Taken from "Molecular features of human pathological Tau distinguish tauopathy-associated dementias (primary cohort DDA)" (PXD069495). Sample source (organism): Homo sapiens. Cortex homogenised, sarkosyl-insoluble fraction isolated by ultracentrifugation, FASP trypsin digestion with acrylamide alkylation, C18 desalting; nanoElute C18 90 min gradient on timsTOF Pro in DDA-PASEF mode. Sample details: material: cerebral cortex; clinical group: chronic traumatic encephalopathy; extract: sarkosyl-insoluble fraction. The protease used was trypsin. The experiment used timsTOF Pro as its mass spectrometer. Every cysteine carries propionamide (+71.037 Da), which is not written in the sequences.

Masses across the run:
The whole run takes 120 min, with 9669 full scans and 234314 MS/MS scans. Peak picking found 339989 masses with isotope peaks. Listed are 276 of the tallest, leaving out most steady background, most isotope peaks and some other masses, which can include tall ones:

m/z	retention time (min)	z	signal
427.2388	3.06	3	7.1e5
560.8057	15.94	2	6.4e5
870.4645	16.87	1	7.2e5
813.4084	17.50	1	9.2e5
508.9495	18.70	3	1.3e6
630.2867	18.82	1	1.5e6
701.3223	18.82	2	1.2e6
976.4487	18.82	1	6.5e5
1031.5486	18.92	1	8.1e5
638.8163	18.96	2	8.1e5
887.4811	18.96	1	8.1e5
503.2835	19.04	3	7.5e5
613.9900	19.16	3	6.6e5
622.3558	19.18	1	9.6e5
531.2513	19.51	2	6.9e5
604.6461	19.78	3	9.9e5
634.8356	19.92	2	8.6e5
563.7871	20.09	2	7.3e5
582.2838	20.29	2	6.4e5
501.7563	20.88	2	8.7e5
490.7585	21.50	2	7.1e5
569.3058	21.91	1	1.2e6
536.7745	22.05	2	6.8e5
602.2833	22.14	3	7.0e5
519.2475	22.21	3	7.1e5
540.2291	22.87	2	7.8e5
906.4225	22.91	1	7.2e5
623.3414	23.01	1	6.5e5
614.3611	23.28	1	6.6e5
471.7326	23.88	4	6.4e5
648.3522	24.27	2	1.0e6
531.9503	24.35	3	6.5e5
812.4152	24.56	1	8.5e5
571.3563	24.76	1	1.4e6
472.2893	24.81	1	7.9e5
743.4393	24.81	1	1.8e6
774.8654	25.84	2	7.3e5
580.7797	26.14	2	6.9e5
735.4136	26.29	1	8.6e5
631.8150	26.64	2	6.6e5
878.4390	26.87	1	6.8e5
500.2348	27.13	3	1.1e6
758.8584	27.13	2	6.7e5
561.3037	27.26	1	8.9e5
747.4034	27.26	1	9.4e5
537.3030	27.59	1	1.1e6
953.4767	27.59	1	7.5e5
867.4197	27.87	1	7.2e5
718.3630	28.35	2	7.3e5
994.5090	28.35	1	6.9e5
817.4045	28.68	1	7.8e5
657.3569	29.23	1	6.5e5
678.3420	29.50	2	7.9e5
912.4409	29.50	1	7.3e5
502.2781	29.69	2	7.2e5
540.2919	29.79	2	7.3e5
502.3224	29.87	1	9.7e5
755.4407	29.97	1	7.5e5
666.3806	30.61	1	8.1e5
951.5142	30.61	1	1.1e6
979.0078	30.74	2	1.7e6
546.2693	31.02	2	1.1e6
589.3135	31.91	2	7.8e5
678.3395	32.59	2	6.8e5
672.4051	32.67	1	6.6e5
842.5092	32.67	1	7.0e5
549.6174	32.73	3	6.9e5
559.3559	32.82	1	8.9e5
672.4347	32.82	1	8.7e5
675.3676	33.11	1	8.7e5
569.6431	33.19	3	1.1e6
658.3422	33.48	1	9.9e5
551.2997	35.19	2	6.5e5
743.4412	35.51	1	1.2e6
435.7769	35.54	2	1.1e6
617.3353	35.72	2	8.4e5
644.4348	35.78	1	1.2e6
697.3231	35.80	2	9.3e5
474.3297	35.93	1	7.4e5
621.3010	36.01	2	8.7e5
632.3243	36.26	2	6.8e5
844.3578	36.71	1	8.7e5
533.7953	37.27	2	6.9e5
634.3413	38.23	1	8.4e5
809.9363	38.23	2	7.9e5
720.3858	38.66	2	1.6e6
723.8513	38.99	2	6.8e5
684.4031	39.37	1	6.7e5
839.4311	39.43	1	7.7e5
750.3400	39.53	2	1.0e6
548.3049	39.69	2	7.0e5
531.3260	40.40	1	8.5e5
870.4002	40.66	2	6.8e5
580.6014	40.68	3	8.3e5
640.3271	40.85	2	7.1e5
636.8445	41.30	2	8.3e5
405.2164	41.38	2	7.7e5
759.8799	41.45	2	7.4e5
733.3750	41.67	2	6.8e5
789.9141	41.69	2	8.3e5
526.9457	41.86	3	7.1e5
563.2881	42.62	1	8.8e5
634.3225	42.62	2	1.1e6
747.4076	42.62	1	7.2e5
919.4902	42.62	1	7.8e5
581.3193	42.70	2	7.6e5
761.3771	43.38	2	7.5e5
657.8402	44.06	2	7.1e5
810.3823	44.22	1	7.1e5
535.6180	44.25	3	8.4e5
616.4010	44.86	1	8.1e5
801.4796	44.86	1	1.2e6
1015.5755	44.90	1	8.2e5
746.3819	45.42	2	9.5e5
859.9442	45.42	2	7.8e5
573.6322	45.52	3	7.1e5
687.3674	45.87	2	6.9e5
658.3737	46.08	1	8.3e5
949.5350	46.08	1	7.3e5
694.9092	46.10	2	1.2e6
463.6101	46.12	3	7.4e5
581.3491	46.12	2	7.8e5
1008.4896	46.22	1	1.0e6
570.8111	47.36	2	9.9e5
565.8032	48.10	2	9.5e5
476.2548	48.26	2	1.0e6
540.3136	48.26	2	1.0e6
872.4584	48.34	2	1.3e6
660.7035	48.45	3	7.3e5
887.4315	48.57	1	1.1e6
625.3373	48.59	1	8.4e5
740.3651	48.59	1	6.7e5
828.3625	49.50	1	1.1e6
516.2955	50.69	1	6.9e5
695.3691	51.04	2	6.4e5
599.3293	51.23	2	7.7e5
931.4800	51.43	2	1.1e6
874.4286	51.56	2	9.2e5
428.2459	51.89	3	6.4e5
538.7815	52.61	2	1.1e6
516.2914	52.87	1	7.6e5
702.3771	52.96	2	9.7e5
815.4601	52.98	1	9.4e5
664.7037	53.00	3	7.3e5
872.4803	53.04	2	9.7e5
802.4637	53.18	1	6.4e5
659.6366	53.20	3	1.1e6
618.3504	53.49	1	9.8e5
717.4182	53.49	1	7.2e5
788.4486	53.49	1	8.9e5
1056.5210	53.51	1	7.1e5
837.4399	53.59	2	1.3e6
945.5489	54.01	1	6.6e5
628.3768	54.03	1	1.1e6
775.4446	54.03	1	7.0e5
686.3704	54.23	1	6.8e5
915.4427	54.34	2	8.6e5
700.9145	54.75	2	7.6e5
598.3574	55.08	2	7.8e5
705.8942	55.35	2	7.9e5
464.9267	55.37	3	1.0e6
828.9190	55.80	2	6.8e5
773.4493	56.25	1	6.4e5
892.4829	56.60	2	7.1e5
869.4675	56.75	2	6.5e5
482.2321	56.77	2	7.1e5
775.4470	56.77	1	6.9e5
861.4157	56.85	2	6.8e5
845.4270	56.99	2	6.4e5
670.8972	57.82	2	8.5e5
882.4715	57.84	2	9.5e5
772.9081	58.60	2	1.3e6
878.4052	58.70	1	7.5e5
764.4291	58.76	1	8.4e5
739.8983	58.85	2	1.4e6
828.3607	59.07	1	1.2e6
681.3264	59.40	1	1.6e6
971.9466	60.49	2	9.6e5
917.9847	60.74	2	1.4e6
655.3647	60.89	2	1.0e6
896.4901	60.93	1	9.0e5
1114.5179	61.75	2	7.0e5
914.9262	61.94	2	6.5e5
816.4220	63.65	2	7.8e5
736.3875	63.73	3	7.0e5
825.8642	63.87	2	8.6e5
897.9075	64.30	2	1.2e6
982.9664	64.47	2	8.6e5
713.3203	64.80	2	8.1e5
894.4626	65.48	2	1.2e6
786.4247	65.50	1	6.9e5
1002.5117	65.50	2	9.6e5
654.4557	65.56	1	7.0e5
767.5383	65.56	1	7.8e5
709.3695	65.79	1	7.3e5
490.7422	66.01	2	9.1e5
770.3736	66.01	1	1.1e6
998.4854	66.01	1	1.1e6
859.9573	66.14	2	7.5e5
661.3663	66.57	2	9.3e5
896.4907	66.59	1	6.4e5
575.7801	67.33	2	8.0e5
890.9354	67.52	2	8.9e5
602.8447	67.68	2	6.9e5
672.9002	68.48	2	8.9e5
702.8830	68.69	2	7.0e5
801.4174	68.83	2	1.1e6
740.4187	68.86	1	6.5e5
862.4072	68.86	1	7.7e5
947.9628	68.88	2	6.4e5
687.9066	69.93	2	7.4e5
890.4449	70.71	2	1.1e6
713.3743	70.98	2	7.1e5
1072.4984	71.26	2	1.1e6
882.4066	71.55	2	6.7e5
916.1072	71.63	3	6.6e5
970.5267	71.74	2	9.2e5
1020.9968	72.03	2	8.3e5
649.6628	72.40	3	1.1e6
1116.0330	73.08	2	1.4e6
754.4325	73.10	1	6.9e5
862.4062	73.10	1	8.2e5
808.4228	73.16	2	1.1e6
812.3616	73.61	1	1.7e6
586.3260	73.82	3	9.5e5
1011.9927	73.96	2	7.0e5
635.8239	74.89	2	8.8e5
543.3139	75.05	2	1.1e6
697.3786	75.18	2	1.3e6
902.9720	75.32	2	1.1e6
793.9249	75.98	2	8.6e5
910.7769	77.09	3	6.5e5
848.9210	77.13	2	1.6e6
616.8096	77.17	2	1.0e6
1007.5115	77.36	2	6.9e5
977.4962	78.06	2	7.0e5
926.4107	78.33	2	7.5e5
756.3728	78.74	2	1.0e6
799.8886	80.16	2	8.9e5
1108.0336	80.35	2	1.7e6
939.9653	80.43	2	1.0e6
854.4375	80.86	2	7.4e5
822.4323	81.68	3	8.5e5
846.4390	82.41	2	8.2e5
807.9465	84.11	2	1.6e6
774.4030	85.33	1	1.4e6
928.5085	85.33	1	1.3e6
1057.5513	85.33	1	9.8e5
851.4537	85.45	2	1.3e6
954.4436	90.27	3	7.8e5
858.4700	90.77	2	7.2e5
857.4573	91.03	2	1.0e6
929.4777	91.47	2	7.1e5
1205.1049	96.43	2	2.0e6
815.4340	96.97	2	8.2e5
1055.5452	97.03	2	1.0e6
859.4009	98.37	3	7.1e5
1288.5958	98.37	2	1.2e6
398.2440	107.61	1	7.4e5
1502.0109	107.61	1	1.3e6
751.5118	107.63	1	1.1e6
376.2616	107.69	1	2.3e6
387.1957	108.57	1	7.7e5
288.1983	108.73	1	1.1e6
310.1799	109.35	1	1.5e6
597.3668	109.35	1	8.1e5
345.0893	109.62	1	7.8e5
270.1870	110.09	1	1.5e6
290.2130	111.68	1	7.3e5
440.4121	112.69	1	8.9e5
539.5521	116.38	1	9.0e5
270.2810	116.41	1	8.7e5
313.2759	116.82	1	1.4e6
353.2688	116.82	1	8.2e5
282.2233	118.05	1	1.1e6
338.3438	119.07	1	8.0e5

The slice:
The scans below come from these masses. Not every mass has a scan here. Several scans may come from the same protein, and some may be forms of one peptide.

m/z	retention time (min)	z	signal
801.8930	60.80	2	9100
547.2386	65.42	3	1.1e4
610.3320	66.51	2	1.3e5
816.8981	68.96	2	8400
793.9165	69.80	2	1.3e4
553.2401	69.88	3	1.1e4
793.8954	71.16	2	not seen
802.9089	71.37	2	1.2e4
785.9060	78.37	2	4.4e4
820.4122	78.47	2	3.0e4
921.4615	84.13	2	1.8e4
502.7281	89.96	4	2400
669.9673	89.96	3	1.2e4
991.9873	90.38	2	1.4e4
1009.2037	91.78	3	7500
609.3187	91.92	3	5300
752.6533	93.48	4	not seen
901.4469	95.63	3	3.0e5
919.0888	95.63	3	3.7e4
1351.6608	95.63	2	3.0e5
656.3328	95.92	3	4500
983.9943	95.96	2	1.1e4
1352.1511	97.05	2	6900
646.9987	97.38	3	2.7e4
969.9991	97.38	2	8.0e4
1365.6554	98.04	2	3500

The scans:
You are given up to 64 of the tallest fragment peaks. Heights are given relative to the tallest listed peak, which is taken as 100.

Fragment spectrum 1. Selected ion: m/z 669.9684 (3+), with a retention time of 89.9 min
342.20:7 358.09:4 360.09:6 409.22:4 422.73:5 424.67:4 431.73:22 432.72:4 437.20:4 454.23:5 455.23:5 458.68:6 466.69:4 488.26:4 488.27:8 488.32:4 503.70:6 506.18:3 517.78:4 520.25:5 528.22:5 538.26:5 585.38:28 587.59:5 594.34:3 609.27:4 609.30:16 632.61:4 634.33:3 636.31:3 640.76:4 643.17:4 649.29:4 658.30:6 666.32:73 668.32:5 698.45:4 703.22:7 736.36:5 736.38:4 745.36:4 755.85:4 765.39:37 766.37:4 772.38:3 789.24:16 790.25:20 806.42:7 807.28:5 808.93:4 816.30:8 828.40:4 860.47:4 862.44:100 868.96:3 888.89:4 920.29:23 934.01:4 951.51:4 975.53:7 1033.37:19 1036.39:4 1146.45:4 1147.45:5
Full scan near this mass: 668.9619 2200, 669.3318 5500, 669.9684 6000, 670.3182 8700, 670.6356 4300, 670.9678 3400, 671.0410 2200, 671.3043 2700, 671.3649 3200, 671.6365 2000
Candidates:
  LAM(ox)QEFMILPVGAESFR with an iron(III) ion in place of three protons (+52.911 Da) (unlocalised) (highly likely)
  LAMQEFM(ox)ILPVGAESFR + an iron(III) ion in place of three protons (+52.911 Da) (site open) (less likely)
Too few site-determining ions to place the modification firmly.
From: Gamma-enolase (ENO2, P09104)
Annotated peaks, taking the likeliest candidate:
* 862.44 = y8
* 666.32 = y6
* 765.39 = y7
* 920.29 = b7
* 431.73 = y8^2
* 1033.37 = b8
* 789.24 = b6
* 609.30 = y5
* 488.27 = y9^2
* 975.53 = y9
* 520.25 = y4-H2O
* 538.26 = y4
* 1147.45 = b9+i
* 454.23 = internal PVGAE
* 409.22 = y3
* 649.29 = y6-NH3
* 1146.45 = b9

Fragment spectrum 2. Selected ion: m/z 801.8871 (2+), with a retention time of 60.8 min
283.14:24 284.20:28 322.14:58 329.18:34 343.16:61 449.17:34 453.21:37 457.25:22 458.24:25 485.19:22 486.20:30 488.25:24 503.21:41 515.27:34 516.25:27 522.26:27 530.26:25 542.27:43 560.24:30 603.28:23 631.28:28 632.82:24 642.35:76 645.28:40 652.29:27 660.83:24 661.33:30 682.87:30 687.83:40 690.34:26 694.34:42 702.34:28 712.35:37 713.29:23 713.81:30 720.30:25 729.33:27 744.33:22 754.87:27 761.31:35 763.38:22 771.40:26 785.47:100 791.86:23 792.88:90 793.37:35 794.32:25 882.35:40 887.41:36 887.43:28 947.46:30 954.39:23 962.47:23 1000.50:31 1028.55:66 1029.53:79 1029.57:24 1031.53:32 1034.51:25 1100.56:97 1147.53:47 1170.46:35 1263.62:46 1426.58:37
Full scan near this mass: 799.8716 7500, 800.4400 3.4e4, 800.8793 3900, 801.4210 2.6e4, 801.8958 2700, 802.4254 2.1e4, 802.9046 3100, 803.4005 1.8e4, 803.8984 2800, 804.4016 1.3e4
Candidates:
  LDNLM(ox)LELDGT(-h2o)ENK (about even)
  LDNLM(ox)LELDGTE(-h2o)NK (less likely)
Too few site-determining ions to place the modification firmly.
From: Gamma-enolase (ENO2, P09104)
Annotated peaks, taking the likeliest candidate:
* 792.88 = prec-H2O^2
* 343.16 = b3
* 1147.53 = y10
* 687.83 = y12^2
* 645.28 = y6
* 887.41 = y8
* 793.37 = prec-NH3^2
* 1000.50 = y9
* 530.26 = y5
* 603.28 = b5

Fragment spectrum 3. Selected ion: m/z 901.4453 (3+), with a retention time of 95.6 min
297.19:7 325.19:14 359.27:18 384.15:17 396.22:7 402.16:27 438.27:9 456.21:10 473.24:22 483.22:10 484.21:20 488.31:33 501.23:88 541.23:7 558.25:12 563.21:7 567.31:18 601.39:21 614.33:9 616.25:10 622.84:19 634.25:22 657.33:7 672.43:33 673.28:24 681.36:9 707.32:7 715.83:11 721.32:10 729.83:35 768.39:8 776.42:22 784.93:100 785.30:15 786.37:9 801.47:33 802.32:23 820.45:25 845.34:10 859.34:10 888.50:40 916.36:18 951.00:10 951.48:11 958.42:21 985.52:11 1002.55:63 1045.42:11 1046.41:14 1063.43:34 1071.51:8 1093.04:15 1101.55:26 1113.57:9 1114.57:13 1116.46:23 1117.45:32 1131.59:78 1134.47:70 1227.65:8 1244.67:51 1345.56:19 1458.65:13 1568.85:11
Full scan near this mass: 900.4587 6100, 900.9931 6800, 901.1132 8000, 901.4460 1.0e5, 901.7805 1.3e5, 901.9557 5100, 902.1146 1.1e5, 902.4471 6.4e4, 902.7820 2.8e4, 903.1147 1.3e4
Candidates:
  DATNVGDEGGFAPNILENSEALELVK (almost certain)
From: Gamma-enolase (ENO2, P09104)
Annotated peaks:
* 784.93 = y14^2
* 501.23 = b5
* 1131.59 = y10
* 1134.47 = b12
* 1002.55 = y9
* 1244.67 = y11
* 888.50 = y8
* 1063.43 = b11
* 488.31 = y4
* 672.43 = y6
* 801.47 = y7
* 1117.45 = b12-NH3
* 402.16 = b4
* 1101.55 = y21^2
* 820.45 = y15^2
* 673.28 = b7
* 1116.46 = b12-H2O
* 802.32 = b8
* 473.24 = a5
* 776.42 = y14-NH3^2
* 601.39 = y5
* 484.21 = b5-NH3
* 1345.56 = b14
* 622.84 = y11^2
* 567.31 = internal PNILE
* 359.27 = y3
* 916.36 = b10
* 384.15 = b4-H2O
* 785.30 = b8-NH3
* 1093.04 = y21-NH3^2
* 325.19 = internal PNI
* 1046.41 = b11-NH3
* 1114.57 = y10-NH3
* 1458.65 = b15
* 558.25 = b6
* 985.52 = y9-NH3
* 1045.42 = b11-H2O
* 1568.85 = y14
* 483.22 = b5-H2O
* 951.00 = y18^2
* 859.34 = b9
* 438.27 = internal PNIL
* 1113.57 = y10-H2O
* 681.36 = internal PNILEN
* 614.33 = y11-NH3^2
* 1227.65 = y11-NH3
* 541.23 = b6-NH3
* 396.22 = internal APNI

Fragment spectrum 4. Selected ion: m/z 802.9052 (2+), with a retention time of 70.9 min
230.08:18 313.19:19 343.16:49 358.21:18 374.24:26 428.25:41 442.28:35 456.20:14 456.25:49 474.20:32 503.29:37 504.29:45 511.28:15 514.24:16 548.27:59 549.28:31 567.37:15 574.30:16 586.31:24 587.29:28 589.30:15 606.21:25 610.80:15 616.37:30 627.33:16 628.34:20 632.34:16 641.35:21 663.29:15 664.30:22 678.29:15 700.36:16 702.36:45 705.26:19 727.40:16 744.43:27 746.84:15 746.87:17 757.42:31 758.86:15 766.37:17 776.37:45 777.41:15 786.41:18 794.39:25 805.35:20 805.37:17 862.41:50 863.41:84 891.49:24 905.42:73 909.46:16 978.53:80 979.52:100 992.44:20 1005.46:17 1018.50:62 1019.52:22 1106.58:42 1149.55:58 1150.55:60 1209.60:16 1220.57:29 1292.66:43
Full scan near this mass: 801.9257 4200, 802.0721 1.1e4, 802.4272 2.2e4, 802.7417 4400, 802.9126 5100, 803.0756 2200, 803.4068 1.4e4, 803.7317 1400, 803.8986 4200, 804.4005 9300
Candidates:
  LDNLMLELDGTENK (almost certain)
From: Gamma-enolase (ENO2, P09104)
Annotated peaks:
* 905.42 = y8
* 1018.50 = y9
* 1150.55 = y10+i
* 548.27 = y5
* 1149.55 = y10
* 456.25 = b4
* 343.16 = b3
* 776.37 = y7
* 428.25 = a4
* 474.20 = internal DNLM
* 587.29 = b5
* 794.39 = prec-NH3^2
* 358.21 = internal LML
* 700.36 = b6
* 663.29 = y6
Further peaks fit a co-eluting peptide: IAQWQSFQLEGGLK (2+), giving b3 313.19, y4 374.24, y8 891.49, y9 978.53, y10 1106.58, y11 1292.66

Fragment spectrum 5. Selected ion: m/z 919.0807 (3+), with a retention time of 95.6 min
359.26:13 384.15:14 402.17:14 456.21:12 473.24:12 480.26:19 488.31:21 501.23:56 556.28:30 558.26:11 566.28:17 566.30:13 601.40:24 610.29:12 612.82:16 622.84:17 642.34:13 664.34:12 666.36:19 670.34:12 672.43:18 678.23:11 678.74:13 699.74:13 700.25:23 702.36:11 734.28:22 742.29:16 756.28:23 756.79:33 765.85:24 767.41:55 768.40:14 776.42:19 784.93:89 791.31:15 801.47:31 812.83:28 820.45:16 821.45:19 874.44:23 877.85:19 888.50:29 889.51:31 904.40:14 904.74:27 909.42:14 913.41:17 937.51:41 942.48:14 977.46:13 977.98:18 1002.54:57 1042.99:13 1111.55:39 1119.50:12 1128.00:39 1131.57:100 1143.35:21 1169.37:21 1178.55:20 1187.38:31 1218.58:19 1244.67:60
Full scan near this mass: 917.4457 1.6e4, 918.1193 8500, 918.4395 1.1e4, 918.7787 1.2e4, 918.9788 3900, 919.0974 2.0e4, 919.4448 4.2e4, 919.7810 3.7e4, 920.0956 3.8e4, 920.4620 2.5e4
Relative to scan 3, the neutral mass is about 52.91 Da heavier. Shared peaks include scan 3's y6, y7, y8, y9, y11, y11^2, y14^2 and y15^2. Moved by the same mass, divided by the ion's charge: scan 3's b12 to 1187.38, y21^2 to 1128.00.
Candidates:
  DATNVGDEGGFAPNILENSEALELVK + an iron(III) ion in place of three protons (+52.911 Da) (site open) (highly likely)
From: Gamma-enolase (ENO2, P09104)
Annotated peaks:
* 784.93 = y14^2
* 1244.67 = y11
* 1002.54 = y9
* 501.23 = b5
* 1128.00 = y21^2
* 889.51 = y8+i
* 801.47 = y7
* 1187.38 = b12
* 888.50 = y8
* 601.40 = y5
* 1169.37 = b12-H2O
* 488.31 = y4
* 776.42 = y14-NH3^2
* 672.43 = y6
* 622.84 = y11^2
* 913.41 = prec-NH3^3
* 820.45 = y15^2
* 384.15 = b4-H2O
* 942.48 = y18-NH3^2
* 402.17 = b4
* 359.26 = y3
* 566.30 = y10^2
* 473.24 = a5
* 1119.50 = y21-NH3^2
* 558.26 = b6

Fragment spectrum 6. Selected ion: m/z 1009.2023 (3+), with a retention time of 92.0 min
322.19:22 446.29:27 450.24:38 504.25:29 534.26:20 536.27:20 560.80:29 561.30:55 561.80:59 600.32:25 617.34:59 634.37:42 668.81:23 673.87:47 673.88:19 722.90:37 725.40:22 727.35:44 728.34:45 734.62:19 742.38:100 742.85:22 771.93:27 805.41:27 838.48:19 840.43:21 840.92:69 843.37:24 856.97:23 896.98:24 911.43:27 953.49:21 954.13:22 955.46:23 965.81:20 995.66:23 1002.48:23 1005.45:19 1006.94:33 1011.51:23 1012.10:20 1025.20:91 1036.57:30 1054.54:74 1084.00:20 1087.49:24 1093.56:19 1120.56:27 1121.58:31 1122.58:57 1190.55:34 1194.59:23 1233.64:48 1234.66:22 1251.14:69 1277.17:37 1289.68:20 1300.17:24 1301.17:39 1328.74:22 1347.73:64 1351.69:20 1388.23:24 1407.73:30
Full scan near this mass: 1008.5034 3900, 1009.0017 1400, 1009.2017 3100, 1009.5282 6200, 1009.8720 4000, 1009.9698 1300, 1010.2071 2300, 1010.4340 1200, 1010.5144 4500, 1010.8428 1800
Candidates:
  HIAQLAGNSDLILPVPAFNVIN(deam)GGSHAGNK (more likely than not)
From: Gamma-enolase (ENO2, P09104), if the peptide is right
Annotated peaks:
* 742.38 = y15^2
* 1054.54 = y11
* 617.34 = b12^2
* 1233.64 = b12
* 673.87 = b13^2
* 727.35 = y8
* 634.37 = b6
* 504.25 = b10^2
* 560.80 = b11^2
* 1120.56 = b11
* 771.93 = b15^2
* 896.98 = y18^2
* 1388.23 = y28^2
* 955.46 = y10
* 322.19 = b3
* 1328.74 = b13-H2O
* 840.43 = y17^2

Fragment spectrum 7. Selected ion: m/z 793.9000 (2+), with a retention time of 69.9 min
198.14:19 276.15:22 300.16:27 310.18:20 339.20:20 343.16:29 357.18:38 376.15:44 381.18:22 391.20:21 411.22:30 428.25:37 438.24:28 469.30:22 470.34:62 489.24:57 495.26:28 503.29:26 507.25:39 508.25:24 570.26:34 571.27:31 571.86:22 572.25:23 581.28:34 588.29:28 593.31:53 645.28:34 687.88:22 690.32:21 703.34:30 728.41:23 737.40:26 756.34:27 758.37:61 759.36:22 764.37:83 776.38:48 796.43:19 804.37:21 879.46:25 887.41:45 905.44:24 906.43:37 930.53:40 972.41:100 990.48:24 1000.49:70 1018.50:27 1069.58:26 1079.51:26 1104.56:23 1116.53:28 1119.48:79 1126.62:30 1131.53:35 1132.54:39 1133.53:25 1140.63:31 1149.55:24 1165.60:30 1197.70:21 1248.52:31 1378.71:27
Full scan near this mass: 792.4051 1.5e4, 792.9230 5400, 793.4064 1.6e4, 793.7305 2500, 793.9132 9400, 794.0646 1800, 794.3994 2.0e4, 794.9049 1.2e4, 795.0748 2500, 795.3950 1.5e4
Candidates: unidentified

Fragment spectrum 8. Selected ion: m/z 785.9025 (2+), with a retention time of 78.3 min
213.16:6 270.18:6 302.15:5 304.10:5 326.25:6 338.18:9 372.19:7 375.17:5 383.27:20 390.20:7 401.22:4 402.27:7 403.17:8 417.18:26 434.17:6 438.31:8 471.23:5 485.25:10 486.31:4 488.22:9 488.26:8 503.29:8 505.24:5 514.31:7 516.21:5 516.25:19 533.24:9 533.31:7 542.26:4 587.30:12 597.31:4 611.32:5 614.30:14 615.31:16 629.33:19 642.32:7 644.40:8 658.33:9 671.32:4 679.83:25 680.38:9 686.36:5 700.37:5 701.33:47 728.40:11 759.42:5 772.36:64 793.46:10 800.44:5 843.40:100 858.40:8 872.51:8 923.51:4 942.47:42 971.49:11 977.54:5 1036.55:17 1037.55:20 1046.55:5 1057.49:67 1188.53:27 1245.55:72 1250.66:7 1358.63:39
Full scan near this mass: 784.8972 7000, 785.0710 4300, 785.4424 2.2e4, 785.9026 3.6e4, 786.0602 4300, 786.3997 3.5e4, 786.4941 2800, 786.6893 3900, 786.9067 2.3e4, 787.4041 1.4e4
Candidates:
  IVIGMDVAASEFYR (almost certain)
From: Gamma-enolase (ENO2, P09104)
Annotated peaks:
* 843.40 = y7
* 1245.55 = y11
* 1057.49 = y9
* 772.36 = y6
* 701.33 = y5
* 942.47 = y8
* 1358.63 = y12
* 1188.53 = y10
* 417.18 = internal IGMD
* 679.83 = y12^2
* 383.27 = b4
* 629.33 = b6
* 614.30 = y4
* 728.40 = b7
* 485.25 = y3
* 338.18 = y2
* 403.17 = internal GMDV
* 514.31 = b5
* 213.16 = b2
* 326.25 = b3
* 304.10 = internal GMD
* 302.15 = internal IGM
* 611.32 = b6-H2O
* 486.31 = a5
* 401.22 = internal VIGM

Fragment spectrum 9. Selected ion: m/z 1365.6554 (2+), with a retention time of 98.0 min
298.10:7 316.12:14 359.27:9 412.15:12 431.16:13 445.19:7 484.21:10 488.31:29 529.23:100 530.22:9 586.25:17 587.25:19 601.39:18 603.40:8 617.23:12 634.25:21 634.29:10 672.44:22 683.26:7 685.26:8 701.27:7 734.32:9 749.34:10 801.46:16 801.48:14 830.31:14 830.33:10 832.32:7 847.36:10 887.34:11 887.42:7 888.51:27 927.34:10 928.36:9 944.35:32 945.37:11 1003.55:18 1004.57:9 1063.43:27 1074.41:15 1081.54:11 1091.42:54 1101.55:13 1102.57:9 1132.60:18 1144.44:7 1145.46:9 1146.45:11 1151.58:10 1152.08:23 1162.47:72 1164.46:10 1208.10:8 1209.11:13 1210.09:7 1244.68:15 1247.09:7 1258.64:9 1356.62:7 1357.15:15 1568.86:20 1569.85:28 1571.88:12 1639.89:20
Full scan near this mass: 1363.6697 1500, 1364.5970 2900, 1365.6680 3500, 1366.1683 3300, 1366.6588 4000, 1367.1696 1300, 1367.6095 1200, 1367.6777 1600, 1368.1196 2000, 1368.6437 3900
Compared with scan 3, the neutral mass is about 27.98 Da heavier. The peaks in common include that scan's y4, y5, y6, y7, y8, y11, y14 and y21^2. Shifted by that mass: that scan's b5 to 529.23, b7 to 701.27, b8 to 830.31, b9 to 887.34, b10 to 944.35.
Candidates:
  (fo)-DATNVGDEGGFAPNILENSEALELVK (highly likely)
From: Gamma-enolase (ENO2, P09104)
Annotated peaks:
* 529.23 = b5
* 1162.47 = b12
* 1091.42 = b11
* 944.35 = b10
* 488.31 = y4
* 888.51 = y8
* 1063.43 = a11
* 672.44 = y6
* 1639.89 = y15
* 1568.86 = y14
* 601.39 = y5
* 586.25 = b6
* 1357.15 = prec-NH3^2
* 1074.41 = b11-NH3
* 1244.68 = y11
* 316.12 = b3
* 801.48 = y7
* 830.31 = b8
* 1101.55 = y21^2
* 412.15 = b4-H2O
* 887.34 = b9
* 927.34 = b10-NH3
* 359.27 = y3
* 1258.64 = y24^2
* 1208.10 = y23^2
* 1144.44 = b12-H2O
* 298.10 = b3-H2O
* 683.26 = b7-H2O
* 701.27 = b7

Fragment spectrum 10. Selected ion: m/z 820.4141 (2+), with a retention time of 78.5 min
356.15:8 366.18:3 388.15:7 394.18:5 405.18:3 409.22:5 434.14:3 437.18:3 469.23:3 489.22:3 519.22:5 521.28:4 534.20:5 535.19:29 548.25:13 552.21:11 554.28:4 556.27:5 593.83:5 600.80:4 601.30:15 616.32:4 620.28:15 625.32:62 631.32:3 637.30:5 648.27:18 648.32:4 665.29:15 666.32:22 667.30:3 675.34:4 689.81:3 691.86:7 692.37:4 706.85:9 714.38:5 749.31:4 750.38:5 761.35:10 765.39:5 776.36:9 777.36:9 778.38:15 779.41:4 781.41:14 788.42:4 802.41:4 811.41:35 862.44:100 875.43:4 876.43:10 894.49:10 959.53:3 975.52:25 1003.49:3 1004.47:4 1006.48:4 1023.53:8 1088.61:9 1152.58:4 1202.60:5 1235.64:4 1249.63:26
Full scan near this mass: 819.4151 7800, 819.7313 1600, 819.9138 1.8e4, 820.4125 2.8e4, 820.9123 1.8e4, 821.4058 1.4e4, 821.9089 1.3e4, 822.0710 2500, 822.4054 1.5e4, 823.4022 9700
Compared with scan 1, the neutral mass is about 368.07 Da lighter. Shared peaks include that scan's y3, y6, y7, y8 and y9. Moved by the same mass: scan 1's b7 to 552.21 (b4 here), b8 to 665.29 (b5 here), b9 to 778.38 (b6 here).
Candidates:
  QEFM(ox)ILPVGAESFR (almost certain)
From: Gamma-enolase (ENO2, P09104)
Annotated peaks:
* 862.44 = y8
* 811.41 = prec-H2O^2
* 535.19 = b4-NH3
* 975.52 = y9
* 666.32 = y6
* 648.27 = b5-NH3
* 778.38 = b6
* 665.29 = b5
* 552.21 = b4
* 761.35 = b6-NH3
* 1088.61 = y10
* 388.15 = b3-NH3
* 691.86 = y12^2
* 534.20 = b4-H2O
* 765.39 = y7
* 409.22 = y3
* 714.38 = b6-CH4SO
* 637.30 = a5
* 750.38 = a6
* 521.28 = internal FM(ox)IL
* 875.43 = b7
* 1235.64 = y11
* 405.18 = b3

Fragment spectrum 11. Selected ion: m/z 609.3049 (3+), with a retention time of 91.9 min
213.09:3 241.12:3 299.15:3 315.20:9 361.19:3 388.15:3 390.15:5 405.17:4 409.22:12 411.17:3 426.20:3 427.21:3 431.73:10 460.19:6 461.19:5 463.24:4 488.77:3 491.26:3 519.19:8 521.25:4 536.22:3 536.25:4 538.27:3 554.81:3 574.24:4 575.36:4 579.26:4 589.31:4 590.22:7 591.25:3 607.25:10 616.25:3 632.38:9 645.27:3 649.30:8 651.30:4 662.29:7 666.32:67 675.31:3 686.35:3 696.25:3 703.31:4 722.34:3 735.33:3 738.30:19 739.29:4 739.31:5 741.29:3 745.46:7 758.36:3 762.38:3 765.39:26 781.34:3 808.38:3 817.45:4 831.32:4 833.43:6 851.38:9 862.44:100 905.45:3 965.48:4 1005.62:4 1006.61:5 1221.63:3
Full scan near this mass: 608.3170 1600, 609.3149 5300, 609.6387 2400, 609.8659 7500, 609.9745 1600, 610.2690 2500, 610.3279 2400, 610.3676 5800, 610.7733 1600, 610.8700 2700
Against scan 10, the neutral mass is about 186.08 Da heavier. Shared peaks include that scan's y3, y6, y7 and y8. Moved by the same mass: scan 10's b4 to 738.30 (b6 here), b5 to 851.38 (b7 here).
Candidates:
  AMQEFMILPVGAESFR (almost certain)
From: Gamma-enolase (ENO2, P09104)
Annotated peaks:
* 862.44 = y8
* 666.32 = y6
* 765.39 = y7
* 738.30 = b6
* 409.22 = y3
* 607.25 = b5
* 431.73 = y8^2
* 851.38 = b7
* 649.30 = y6-NH3
* 590.22 = b5-NH3
* 460.19 = b4
* 579.26 = a5
* 405.17 = internal QEF
* 536.22 = internal MQEF

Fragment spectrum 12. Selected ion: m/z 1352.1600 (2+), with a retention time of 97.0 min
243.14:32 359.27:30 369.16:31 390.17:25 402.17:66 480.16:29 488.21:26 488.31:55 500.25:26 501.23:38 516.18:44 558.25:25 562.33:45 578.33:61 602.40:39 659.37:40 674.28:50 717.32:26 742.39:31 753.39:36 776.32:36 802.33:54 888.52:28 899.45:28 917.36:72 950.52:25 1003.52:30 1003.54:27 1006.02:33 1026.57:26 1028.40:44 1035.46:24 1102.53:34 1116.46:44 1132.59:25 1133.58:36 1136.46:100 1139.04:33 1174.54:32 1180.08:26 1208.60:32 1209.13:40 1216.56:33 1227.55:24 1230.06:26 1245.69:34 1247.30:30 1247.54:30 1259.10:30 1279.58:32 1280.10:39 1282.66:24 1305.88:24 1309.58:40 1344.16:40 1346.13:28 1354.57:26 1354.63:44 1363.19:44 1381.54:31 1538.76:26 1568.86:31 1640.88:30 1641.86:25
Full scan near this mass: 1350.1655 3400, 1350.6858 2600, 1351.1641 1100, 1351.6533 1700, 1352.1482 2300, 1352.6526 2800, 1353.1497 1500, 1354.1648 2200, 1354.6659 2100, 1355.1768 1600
Compared with scan 3, the neutral mass is about 0.99 Da heavier. Recurring here: scan 3's b4, b5, b6, b8, y3, y4 and y8. Moved by the same mass: scan 3's y9 to 1003.54, y10 to 1132.59.
Candidates:
  DATNVGDEGGFAPNILEN(deam)SEALELVK (highly likely)
From: Gamma-enolase (ENO2, P09104)
Annotated peaks:
* 402.17 = b4
* 488.31 = y4
* 802.33 = b8
* 1116.46 = b12-H2O
* 501.23 = b5
* 1208.60 = y23^2
* 359.27 = y3
* 1259.10 = y24^2
* 1640.88 = y15
* 888.52 = y8
* 1003.54 = y9
* 558.25 = b6
* 1132.59 = y10

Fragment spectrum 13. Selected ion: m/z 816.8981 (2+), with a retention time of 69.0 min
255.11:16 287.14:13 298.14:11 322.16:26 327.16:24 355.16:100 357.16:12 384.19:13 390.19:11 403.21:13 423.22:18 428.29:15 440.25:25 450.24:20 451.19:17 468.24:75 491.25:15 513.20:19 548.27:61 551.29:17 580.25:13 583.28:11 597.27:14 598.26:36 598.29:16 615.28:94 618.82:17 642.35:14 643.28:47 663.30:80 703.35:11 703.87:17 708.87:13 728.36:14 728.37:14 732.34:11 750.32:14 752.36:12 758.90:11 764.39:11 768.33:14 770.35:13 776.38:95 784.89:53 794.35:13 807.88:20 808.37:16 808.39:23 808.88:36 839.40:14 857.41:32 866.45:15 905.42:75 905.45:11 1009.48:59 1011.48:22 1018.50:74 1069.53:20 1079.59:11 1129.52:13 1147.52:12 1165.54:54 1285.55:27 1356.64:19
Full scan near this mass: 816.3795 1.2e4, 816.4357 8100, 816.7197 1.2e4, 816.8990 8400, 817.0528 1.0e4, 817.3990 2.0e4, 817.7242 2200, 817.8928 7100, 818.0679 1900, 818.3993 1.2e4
Candidates: not identified

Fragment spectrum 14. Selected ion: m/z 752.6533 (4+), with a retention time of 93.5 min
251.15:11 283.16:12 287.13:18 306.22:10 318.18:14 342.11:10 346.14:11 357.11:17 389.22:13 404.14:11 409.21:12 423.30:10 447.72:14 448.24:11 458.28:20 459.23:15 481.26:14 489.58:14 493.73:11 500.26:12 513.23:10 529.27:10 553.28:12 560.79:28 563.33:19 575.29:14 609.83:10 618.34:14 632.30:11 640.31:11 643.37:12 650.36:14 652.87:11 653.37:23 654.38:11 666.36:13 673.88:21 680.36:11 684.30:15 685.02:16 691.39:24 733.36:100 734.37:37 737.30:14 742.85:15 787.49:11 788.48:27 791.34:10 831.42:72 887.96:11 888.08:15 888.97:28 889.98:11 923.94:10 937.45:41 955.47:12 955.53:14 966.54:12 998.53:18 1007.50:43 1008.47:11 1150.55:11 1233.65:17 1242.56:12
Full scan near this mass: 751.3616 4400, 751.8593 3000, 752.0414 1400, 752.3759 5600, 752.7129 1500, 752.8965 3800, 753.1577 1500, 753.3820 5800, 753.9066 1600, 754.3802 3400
Candidates:
  HIAQLAGNSDLILPVPAFNVIN(-nh3)GGSHAGNK (less likely)
  HIAQLAGNSDLILPVPAFNVINGGSHAGN(-nh3)K (less likely)
Too few site-determining ions to place the modification firmly.
From: Gamma-enolase (ENO2, P09104), if the peptide is right
Annotated peaks, taking the likeliest candidate:
* 733.36 = y15^2
* 831.42 = y17^2
* 1007.50 = b10
* 937.45 = y10
* 560.79 = b11^2
* 691.39 = b7
* 673.88 = b13^2
* 563.33 = b5
* 1233.65 = b12
* 318.18 = y3
* 389.22 = y4
* 640.31 = y13-H2O^2
* 251.15 = b2
* 887.96 = y18^2
* 1150.55 = y12
* 529.27 = internal PAFNV

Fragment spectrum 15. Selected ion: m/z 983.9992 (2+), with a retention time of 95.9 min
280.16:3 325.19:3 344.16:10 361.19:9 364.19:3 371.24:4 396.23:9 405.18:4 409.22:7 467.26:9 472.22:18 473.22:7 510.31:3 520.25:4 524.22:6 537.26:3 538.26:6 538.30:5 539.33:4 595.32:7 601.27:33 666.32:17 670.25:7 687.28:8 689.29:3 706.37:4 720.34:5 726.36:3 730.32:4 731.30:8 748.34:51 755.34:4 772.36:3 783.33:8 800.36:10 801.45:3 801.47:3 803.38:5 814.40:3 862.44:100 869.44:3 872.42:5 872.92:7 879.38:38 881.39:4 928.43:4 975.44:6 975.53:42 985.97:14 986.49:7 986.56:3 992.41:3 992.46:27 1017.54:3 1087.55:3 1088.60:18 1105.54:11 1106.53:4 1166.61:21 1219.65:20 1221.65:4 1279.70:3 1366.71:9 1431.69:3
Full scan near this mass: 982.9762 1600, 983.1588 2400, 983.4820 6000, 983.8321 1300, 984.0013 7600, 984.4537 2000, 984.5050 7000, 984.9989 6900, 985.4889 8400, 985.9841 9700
Compared with scan 11, this peptide measures about 141.09 Da heavier. Recurring here: that scan's y3, y6 and y8. Moved by the same mass: scan 11's b4 to 601.27 (b5 here), b5 to 748.34 (b6 here), b6 to 879.38 (b7 here), b7 to 992.46 (b8 here).
Candidates:
  (fo)-LAMQEFMILPVGAESFR (highly likely)
From: Gamma-enolase (ENO2, P09104)
Annotated peaks:
* 862.44 = y8
* 748.34 = b6
* 975.53 = y9
* 879.38 = b7
* 601.27 = b5
* 992.46 = b8
* 1219.65 = y11
* 472.22 = b4
* 1088.60 = y10
* 666.32 = y6
* 1105.54 = b9
* 344.16 = b3
* 1366.71 = y12
* 731.30 = b6-NH3
* 409.22 = y3
* 538.26 = y4
* 975.44 = b8-NH3
* 720.34 = a6
* 730.32 = b6-H2O
* 520.25 = y4-H2O
* 325.19 = internal PVGA
* 1087.55 = b9-H2O

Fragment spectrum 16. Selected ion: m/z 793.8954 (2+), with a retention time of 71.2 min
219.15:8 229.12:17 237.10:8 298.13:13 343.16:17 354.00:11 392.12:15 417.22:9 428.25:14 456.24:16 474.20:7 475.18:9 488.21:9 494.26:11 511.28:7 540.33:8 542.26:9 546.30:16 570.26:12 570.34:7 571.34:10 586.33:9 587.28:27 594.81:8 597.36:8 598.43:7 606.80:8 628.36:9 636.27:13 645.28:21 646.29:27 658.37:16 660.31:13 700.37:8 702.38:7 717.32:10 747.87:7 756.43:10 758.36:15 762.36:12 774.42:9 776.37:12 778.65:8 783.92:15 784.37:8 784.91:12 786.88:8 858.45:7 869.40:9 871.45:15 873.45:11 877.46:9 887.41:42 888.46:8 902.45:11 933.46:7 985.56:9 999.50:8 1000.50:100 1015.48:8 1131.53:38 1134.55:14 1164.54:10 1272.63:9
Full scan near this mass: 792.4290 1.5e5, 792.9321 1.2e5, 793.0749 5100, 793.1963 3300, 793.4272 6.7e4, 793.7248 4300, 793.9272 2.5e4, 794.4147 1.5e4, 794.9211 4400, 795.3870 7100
Candidates:
  LDNLMLELDGT(-h2o)ENK (about even)
  LDNLMLELD(-h2o)GTENK (less likely)
  LDNLMLELDGTE(-h2o)NK (less likely)
Too few site-determining ions to place the modification firmly.
From: Gamma-enolase (ENO2, P09104)
Annotated peaks, taking the likeliest candidate:
* 1000.50 = y9
* 887.41 = y8
* 1131.53 = y10
* 587.28 = b5
* 645.28 = y6
* 229.12 = b2
* 343.16 = b3
* 456.24 = b4
* 758.36 = y7
* 570.26 = b5-NH3
* 869.40 = y8-H2O
* 700.37 = b6
* 474.20 = internal DNLM

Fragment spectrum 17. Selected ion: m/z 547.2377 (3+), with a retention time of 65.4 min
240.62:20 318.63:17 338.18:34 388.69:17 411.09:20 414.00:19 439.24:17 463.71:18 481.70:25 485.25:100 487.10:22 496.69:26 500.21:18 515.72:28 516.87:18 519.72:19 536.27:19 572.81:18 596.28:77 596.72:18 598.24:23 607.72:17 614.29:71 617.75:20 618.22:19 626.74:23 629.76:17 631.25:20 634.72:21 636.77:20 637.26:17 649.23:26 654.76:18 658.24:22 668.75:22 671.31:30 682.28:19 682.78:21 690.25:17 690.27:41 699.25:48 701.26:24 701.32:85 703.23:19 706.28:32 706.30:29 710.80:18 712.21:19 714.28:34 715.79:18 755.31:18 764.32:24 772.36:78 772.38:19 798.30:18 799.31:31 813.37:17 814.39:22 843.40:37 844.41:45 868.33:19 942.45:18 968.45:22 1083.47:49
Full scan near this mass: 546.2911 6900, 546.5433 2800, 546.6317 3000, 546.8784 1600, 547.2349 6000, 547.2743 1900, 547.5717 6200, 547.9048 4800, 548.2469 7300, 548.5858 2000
Against scan 8, the neutral mass is about 68.90 Da heavier. Recurring here: that scan's y2, y3, y4, y5, y6, y7 and y8. Shifted by that mass, divided by the ion's charge: scan 8's y12^2 to 714.28.
Candidates:
  IVIGM(ox)DVAASEFYR plus an iron(III) ion in place of three protons (+52.911 Da), site not determined (highly likely)
From: Gamma-enolase (ENO2, P09104)
Annotated peaks:
* 485.25 = y3
* 701.32 = y5
* 772.36 = y6
* 596.28 = y4-H2O
* 614.29 = y4
* 843.40 = y7
* 338.18 = y2
* 714.28 = y12^2
* 649.23 = y11-NH3^2
* 868.33 = b8
* 942.45 = y8
* 755.31 = y13-NH3^2

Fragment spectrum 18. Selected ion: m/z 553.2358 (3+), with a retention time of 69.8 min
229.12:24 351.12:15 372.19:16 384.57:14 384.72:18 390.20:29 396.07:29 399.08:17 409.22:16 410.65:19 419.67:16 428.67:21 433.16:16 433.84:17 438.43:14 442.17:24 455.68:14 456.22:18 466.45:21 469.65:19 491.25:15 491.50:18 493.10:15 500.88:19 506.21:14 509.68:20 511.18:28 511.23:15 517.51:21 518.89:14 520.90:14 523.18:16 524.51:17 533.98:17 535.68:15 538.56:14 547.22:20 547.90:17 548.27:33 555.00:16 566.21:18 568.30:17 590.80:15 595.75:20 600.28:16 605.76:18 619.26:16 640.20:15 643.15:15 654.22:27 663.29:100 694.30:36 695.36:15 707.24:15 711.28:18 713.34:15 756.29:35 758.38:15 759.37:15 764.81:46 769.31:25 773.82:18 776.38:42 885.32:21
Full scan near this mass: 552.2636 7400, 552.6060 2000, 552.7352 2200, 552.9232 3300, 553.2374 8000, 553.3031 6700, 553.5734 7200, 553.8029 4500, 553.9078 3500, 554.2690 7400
Compared with scan 4, this peptide measures about 52.89 Da heavier. The peaks in common include that scan's y5, y6 and y7.
Candidates:
  LDNLMLELDGTENK plus an iron(III) ion in place of three protons (+52.911 Da), site not determined (highly likely)
From: Gamma-enolase (ENO2, P09104)
Annotated peaks:
* 663.29 = y6
* 776.38 = y7
* 548.27 = y5
* 390.20 = y3
* 396.07 = b3
* 372.19 = y3-H2O
* 491.25 = y4
* 758.38 = y7-H2O
* 640.20 = b5

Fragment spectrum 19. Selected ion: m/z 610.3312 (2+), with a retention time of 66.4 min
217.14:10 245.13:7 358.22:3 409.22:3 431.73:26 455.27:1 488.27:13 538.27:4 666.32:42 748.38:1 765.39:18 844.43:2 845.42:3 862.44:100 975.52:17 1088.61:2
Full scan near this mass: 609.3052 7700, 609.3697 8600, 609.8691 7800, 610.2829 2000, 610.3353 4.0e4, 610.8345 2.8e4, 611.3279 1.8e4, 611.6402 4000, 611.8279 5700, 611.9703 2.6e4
Compared with scan 11, the neutral mass is about 606.25 Da lighter. Shared peaks include scan 11's y3, y6, y7, y8 and y8^2. Moved by the same mass: scan 11's b7 to 245.13 (b2 here).
Candidates:
  MILPVGAESFR (almost certain)
From: Gamma-enolase (ENO2, P09104)
Annotated peaks:
* 862.44 = y8
* 666.32 = y6
* 431.73 = y8^2
* 765.39 = y7
* 975.52 = y9
* 488.27 = y9^2
* 217.14 = a2
* 245.13 = b2
* 538.27 = y4
* 845.42 = y8-NH3
* 358.22 = b3
* 409.22 = y3
* 1088.61 = y10
* 844.43 = y8-H2O
* 455.27 = b4
* 748.38 = y7-NH3

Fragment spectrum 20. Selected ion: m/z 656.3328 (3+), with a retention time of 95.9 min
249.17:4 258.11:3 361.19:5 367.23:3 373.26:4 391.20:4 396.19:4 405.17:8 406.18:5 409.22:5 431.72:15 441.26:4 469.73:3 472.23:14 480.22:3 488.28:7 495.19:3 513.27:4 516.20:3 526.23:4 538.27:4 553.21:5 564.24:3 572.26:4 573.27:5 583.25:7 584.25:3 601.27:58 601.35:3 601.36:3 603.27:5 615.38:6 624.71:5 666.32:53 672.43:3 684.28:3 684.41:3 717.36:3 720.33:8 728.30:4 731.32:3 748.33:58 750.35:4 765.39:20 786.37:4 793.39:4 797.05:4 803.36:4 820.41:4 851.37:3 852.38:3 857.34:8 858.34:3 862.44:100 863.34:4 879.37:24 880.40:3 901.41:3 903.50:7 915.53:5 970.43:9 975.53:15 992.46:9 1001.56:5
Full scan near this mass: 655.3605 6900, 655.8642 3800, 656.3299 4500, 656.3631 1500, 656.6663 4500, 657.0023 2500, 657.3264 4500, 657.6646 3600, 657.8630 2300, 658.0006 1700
Same neutral mass as scan 15, at another charge and at about the same time. Shared peaks include scan 15's b5, b6, b7, b8, y3, y6, y8 and y9.
Candidates:
  (fo)-LAMQEFMILPVGAESFR (highly likely)
From: Gamma-enolase (ENO2, P09104)
Annotated peaks:
* 862.44 = y8
* 748.33 = b6
* 601.27 = b5
* 666.32 = y6
* 879.37 = b7
* 765.39 = y7
* 975.53 = y9
* 431.72 = y8^2
* 472.23 = b4
* 992.46 = b8
* 720.33 = a6
* 583.25 = b5-H2O
* 573.27 = a5
* 409.22 = y3
* 391.20 = y3-H2O
* 367.23 = internal LPVG
* 258.11 = internal QE

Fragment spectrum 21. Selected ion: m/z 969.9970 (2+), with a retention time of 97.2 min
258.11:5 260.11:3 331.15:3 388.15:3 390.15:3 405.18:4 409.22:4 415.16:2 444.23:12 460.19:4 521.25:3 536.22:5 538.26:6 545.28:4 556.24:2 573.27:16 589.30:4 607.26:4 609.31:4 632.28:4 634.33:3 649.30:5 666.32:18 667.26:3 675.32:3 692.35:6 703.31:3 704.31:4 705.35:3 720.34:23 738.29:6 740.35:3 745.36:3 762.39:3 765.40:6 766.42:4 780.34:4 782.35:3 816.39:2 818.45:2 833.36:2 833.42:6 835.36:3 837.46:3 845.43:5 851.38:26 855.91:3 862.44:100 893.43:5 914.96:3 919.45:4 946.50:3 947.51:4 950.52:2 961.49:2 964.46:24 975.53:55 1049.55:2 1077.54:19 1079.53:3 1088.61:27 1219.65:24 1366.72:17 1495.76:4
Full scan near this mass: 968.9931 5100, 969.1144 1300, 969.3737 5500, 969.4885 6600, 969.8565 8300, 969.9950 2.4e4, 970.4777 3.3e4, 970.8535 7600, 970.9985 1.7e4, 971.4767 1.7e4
Compared with scan 20, this peptide measures about 28.00 Da lighter. Recurring here: that scan's y3, y6, y7, y8 and y9. Moved by the same mass: that scan's b4 to 444.23, b5 to 573.27, b6 to 720.34, b7 to 851.38, b8 to 964.46.
Candidates:
  LAMQEFMILPVGAESFR (almost certain)
From: Gamma-enolase (ENO2, P09104)
Annotated peaks:
* 862.44 = y8
* 975.53 = y9
* 1088.61 = y10
* 851.38 = b7
* 964.46 = b8
* 1219.65 = y11
* 720.34 = b6
* 1077.54 = b9
* 666.32 = y6
* 1366.72 = y12
* 573.27 = b5
* 444.23 = b4
* 538.26 = y4
* 692.35 = a6
* 765.40 = y7
* 536.22 = internal MQEF
* 258.11 = internal QE
* 545.28 = a5
* 409.22 = y3
* 405.18 = internal QEF
* 1495.76 = y13
* 703.31 = b6-NH3
* 556.24 = b5-NH3
* 833.36 = b7-H2O
* 1049.55 = a9

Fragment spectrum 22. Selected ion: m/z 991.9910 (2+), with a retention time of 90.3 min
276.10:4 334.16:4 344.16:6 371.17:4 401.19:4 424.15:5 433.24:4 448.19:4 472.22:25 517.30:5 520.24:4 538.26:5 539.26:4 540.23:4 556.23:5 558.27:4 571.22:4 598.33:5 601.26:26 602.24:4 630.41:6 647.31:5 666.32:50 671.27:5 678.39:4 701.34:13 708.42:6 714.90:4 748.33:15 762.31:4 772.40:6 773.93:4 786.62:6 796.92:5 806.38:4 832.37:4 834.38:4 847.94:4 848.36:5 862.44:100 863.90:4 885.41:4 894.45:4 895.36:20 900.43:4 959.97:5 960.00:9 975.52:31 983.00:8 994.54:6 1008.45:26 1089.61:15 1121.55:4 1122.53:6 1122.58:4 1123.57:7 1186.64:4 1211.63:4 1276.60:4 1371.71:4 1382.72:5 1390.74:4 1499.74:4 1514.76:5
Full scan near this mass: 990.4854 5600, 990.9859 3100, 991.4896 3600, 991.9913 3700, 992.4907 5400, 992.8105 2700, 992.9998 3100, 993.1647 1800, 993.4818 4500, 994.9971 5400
Relative to scan 15, this peptide measures about 15.98 Da heavier. Recurring here: scan 15's b3, b4, b5, b6, y4, y6, y8 and y9. Shifted by that mass: scan 15's b7 to 895.36, b8 to 1008.45, b9 to 1121.55, y12 to 1382.72.
Candidates:
  (fo)-LAMQEFM(ox)ILPVGAESFR (highly likely)
From: Gamma-enolase (ENO2, P09104)
Annotated peaks:
* 862.44 = y8
* 666.32 = y6
* 975.52 = y9
* 601.26 = b5
* 1008.45 = b8
* 472.22 = b4
* 895.36 = b7
* 748.33 = b6
* 983.00 = prec-H2O^2
* 344.16 = b3
* 424.15 = internal EFM(ox)
* 538.26 = y4
* 1382.72 = y12
* 1121.55 = b9

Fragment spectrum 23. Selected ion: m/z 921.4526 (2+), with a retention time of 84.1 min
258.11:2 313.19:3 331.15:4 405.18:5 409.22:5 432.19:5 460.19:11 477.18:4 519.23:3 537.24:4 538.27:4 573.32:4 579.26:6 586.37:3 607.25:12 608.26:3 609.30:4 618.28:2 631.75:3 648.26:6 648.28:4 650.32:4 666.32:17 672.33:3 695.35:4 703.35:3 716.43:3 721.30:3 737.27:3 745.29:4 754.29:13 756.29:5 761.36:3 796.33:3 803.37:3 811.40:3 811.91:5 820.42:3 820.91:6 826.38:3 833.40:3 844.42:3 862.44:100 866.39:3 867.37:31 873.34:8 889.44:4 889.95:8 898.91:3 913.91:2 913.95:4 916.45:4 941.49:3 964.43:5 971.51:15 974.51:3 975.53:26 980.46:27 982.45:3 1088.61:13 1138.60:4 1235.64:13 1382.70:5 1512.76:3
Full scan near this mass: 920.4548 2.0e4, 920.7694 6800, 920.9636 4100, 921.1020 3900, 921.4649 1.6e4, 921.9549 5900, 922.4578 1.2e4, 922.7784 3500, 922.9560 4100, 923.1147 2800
Compared with scan 11, the neutral mass is about 16.00 Da heavier. Recurring here: scan 11's b4, b5, y3, y6 and y8. Shifted by that mass: that scan's b6 to 754.29, b7 to 867.37.
Candidates:
  AMQEFM(ox)ILPVGAESFR (almost certain)
From: Gamma-enolase (ENO2, P09104)
Annotated peaks:
* 862.44 = y8
* 867.37 = b7
* 980.46 = b8
* 975.53 = y9
* 666.32 = y6
* 1235.64 = y11
* 754.29 = b6
* 1088.61 = y10
* 607.25 = b5
* 460.19 = b4
* 889.95 = prec-CH4SO^2+i
* 579.26 = a5
* 432.19 = a4
* 405.18 = internal QEF
* 1382.70 = y12
* 409.22 = y3
* 811.91 = y14-NH3^2
* 537.24 = internal EFM(ox)I
* 331.15 = b3
* 916.45 = b8-CH4SO
* 889.44 = prec-CH4SO^2
* 538.27 = y4
* 609.30 = y5
* 737.27 = b6-NH3
* 811.40 = y14-H2O^2
* 844.42 = y8-H2O
* 803.37 = b7-CH4SO
* 820.42 = y14^2
* 258.11 = internal QE

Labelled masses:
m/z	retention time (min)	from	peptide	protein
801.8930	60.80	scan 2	LDNLM(ox)LELDGT(-h2o)ENK (site uncertain)	ENO2
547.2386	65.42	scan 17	IVIGM(ox)DVAASEFYR with an iron(III) ion in place of three protons (+52.911 Da); the site is not settled	ENO2
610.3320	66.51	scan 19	MILPVGAESFR	ENO2
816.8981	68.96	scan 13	unknown	-
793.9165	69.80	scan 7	unknown	-
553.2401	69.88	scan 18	LDNLMLELDGTENK with an iron(III) ion in place of three protons (+52.911 Da) (unlocalised)	ENO2
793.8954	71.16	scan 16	LDNLMLELDGT(-h2o)ENK (site uncertain)	ENO2
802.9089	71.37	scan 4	LDNLMLELDGTENK	ENO2
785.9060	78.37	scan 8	IVIGMDVAASEFYR	ENO2
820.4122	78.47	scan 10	QEFM(ox)ILPVGAESFR	ENO2
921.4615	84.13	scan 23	AMQEFM(ox)ILPVGAESFR	ENO2
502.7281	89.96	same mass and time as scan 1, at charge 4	LAM(ox)QEFMILPVGAESFR plus an iron(III) ion in place of three protons (+52.911 Da), site not determined (site uncertain)	ENO2
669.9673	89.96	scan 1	LAM(ox)QEFMILPVGAESFR, carrying an iron(III) ion in place of three protons (+52.911 Da) at an undetermined site (site uncertain)	ENO2
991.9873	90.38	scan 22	(fo)-LAMQEFM(ox)ILPVGAESFR	ENO2
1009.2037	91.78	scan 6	HIAQLAGNSDLILPVPAFNVIN(deam)GGSHAGNK (uncertain)	ENO2, if the peptide is right
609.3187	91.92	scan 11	AMQEFMILPVGAESFR	ENO2
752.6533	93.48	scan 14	HIAQLAGNSDLILPVPAFNVIN(-nh3)GGSHAGNK (only a guess)	ENO2, if the peptide is right
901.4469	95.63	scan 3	DATNVGDEGGFAPNILENSEALELVK	ENO2
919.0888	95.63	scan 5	DATNVGDEGGFAPNILENSEALELVK + an iron(III) ion in place of three protons (+52.911 Da) (site open)	ENO2
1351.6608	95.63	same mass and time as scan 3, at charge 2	DATNVGDEGGFAPNILENSEALELVK	ENO2
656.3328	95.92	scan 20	(fo)-LAMQEFMILPVGAESFR	ENO2
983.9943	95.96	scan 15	(fo)-LAMQEFMILPVGAESFR	ENO2
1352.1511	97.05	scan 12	DATNVGDEGGFAPNILEN(deam)SEALELVK	ENO2
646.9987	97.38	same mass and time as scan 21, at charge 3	LAMQEFMILPVGAESFR	ENO2
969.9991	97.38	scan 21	LAMQEFMILPVGAESFR	ENO2
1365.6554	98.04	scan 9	(fo)-DATNVGDEGGFAPNILENSEALELVK	ENO2

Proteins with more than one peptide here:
- Scans 1, 2, 3, 4, 5, 8, 9, 10, 11, 12, 15, 16, 17, 18, 19, 20, 21, 22 and 23: 7 peptides of Gamma-enolase (ENO2, P09104). These scans cover residues 90-103, 163-179, 203-228 and 240-253 of its 434 residues. Scans 6 and 14 may belong here too.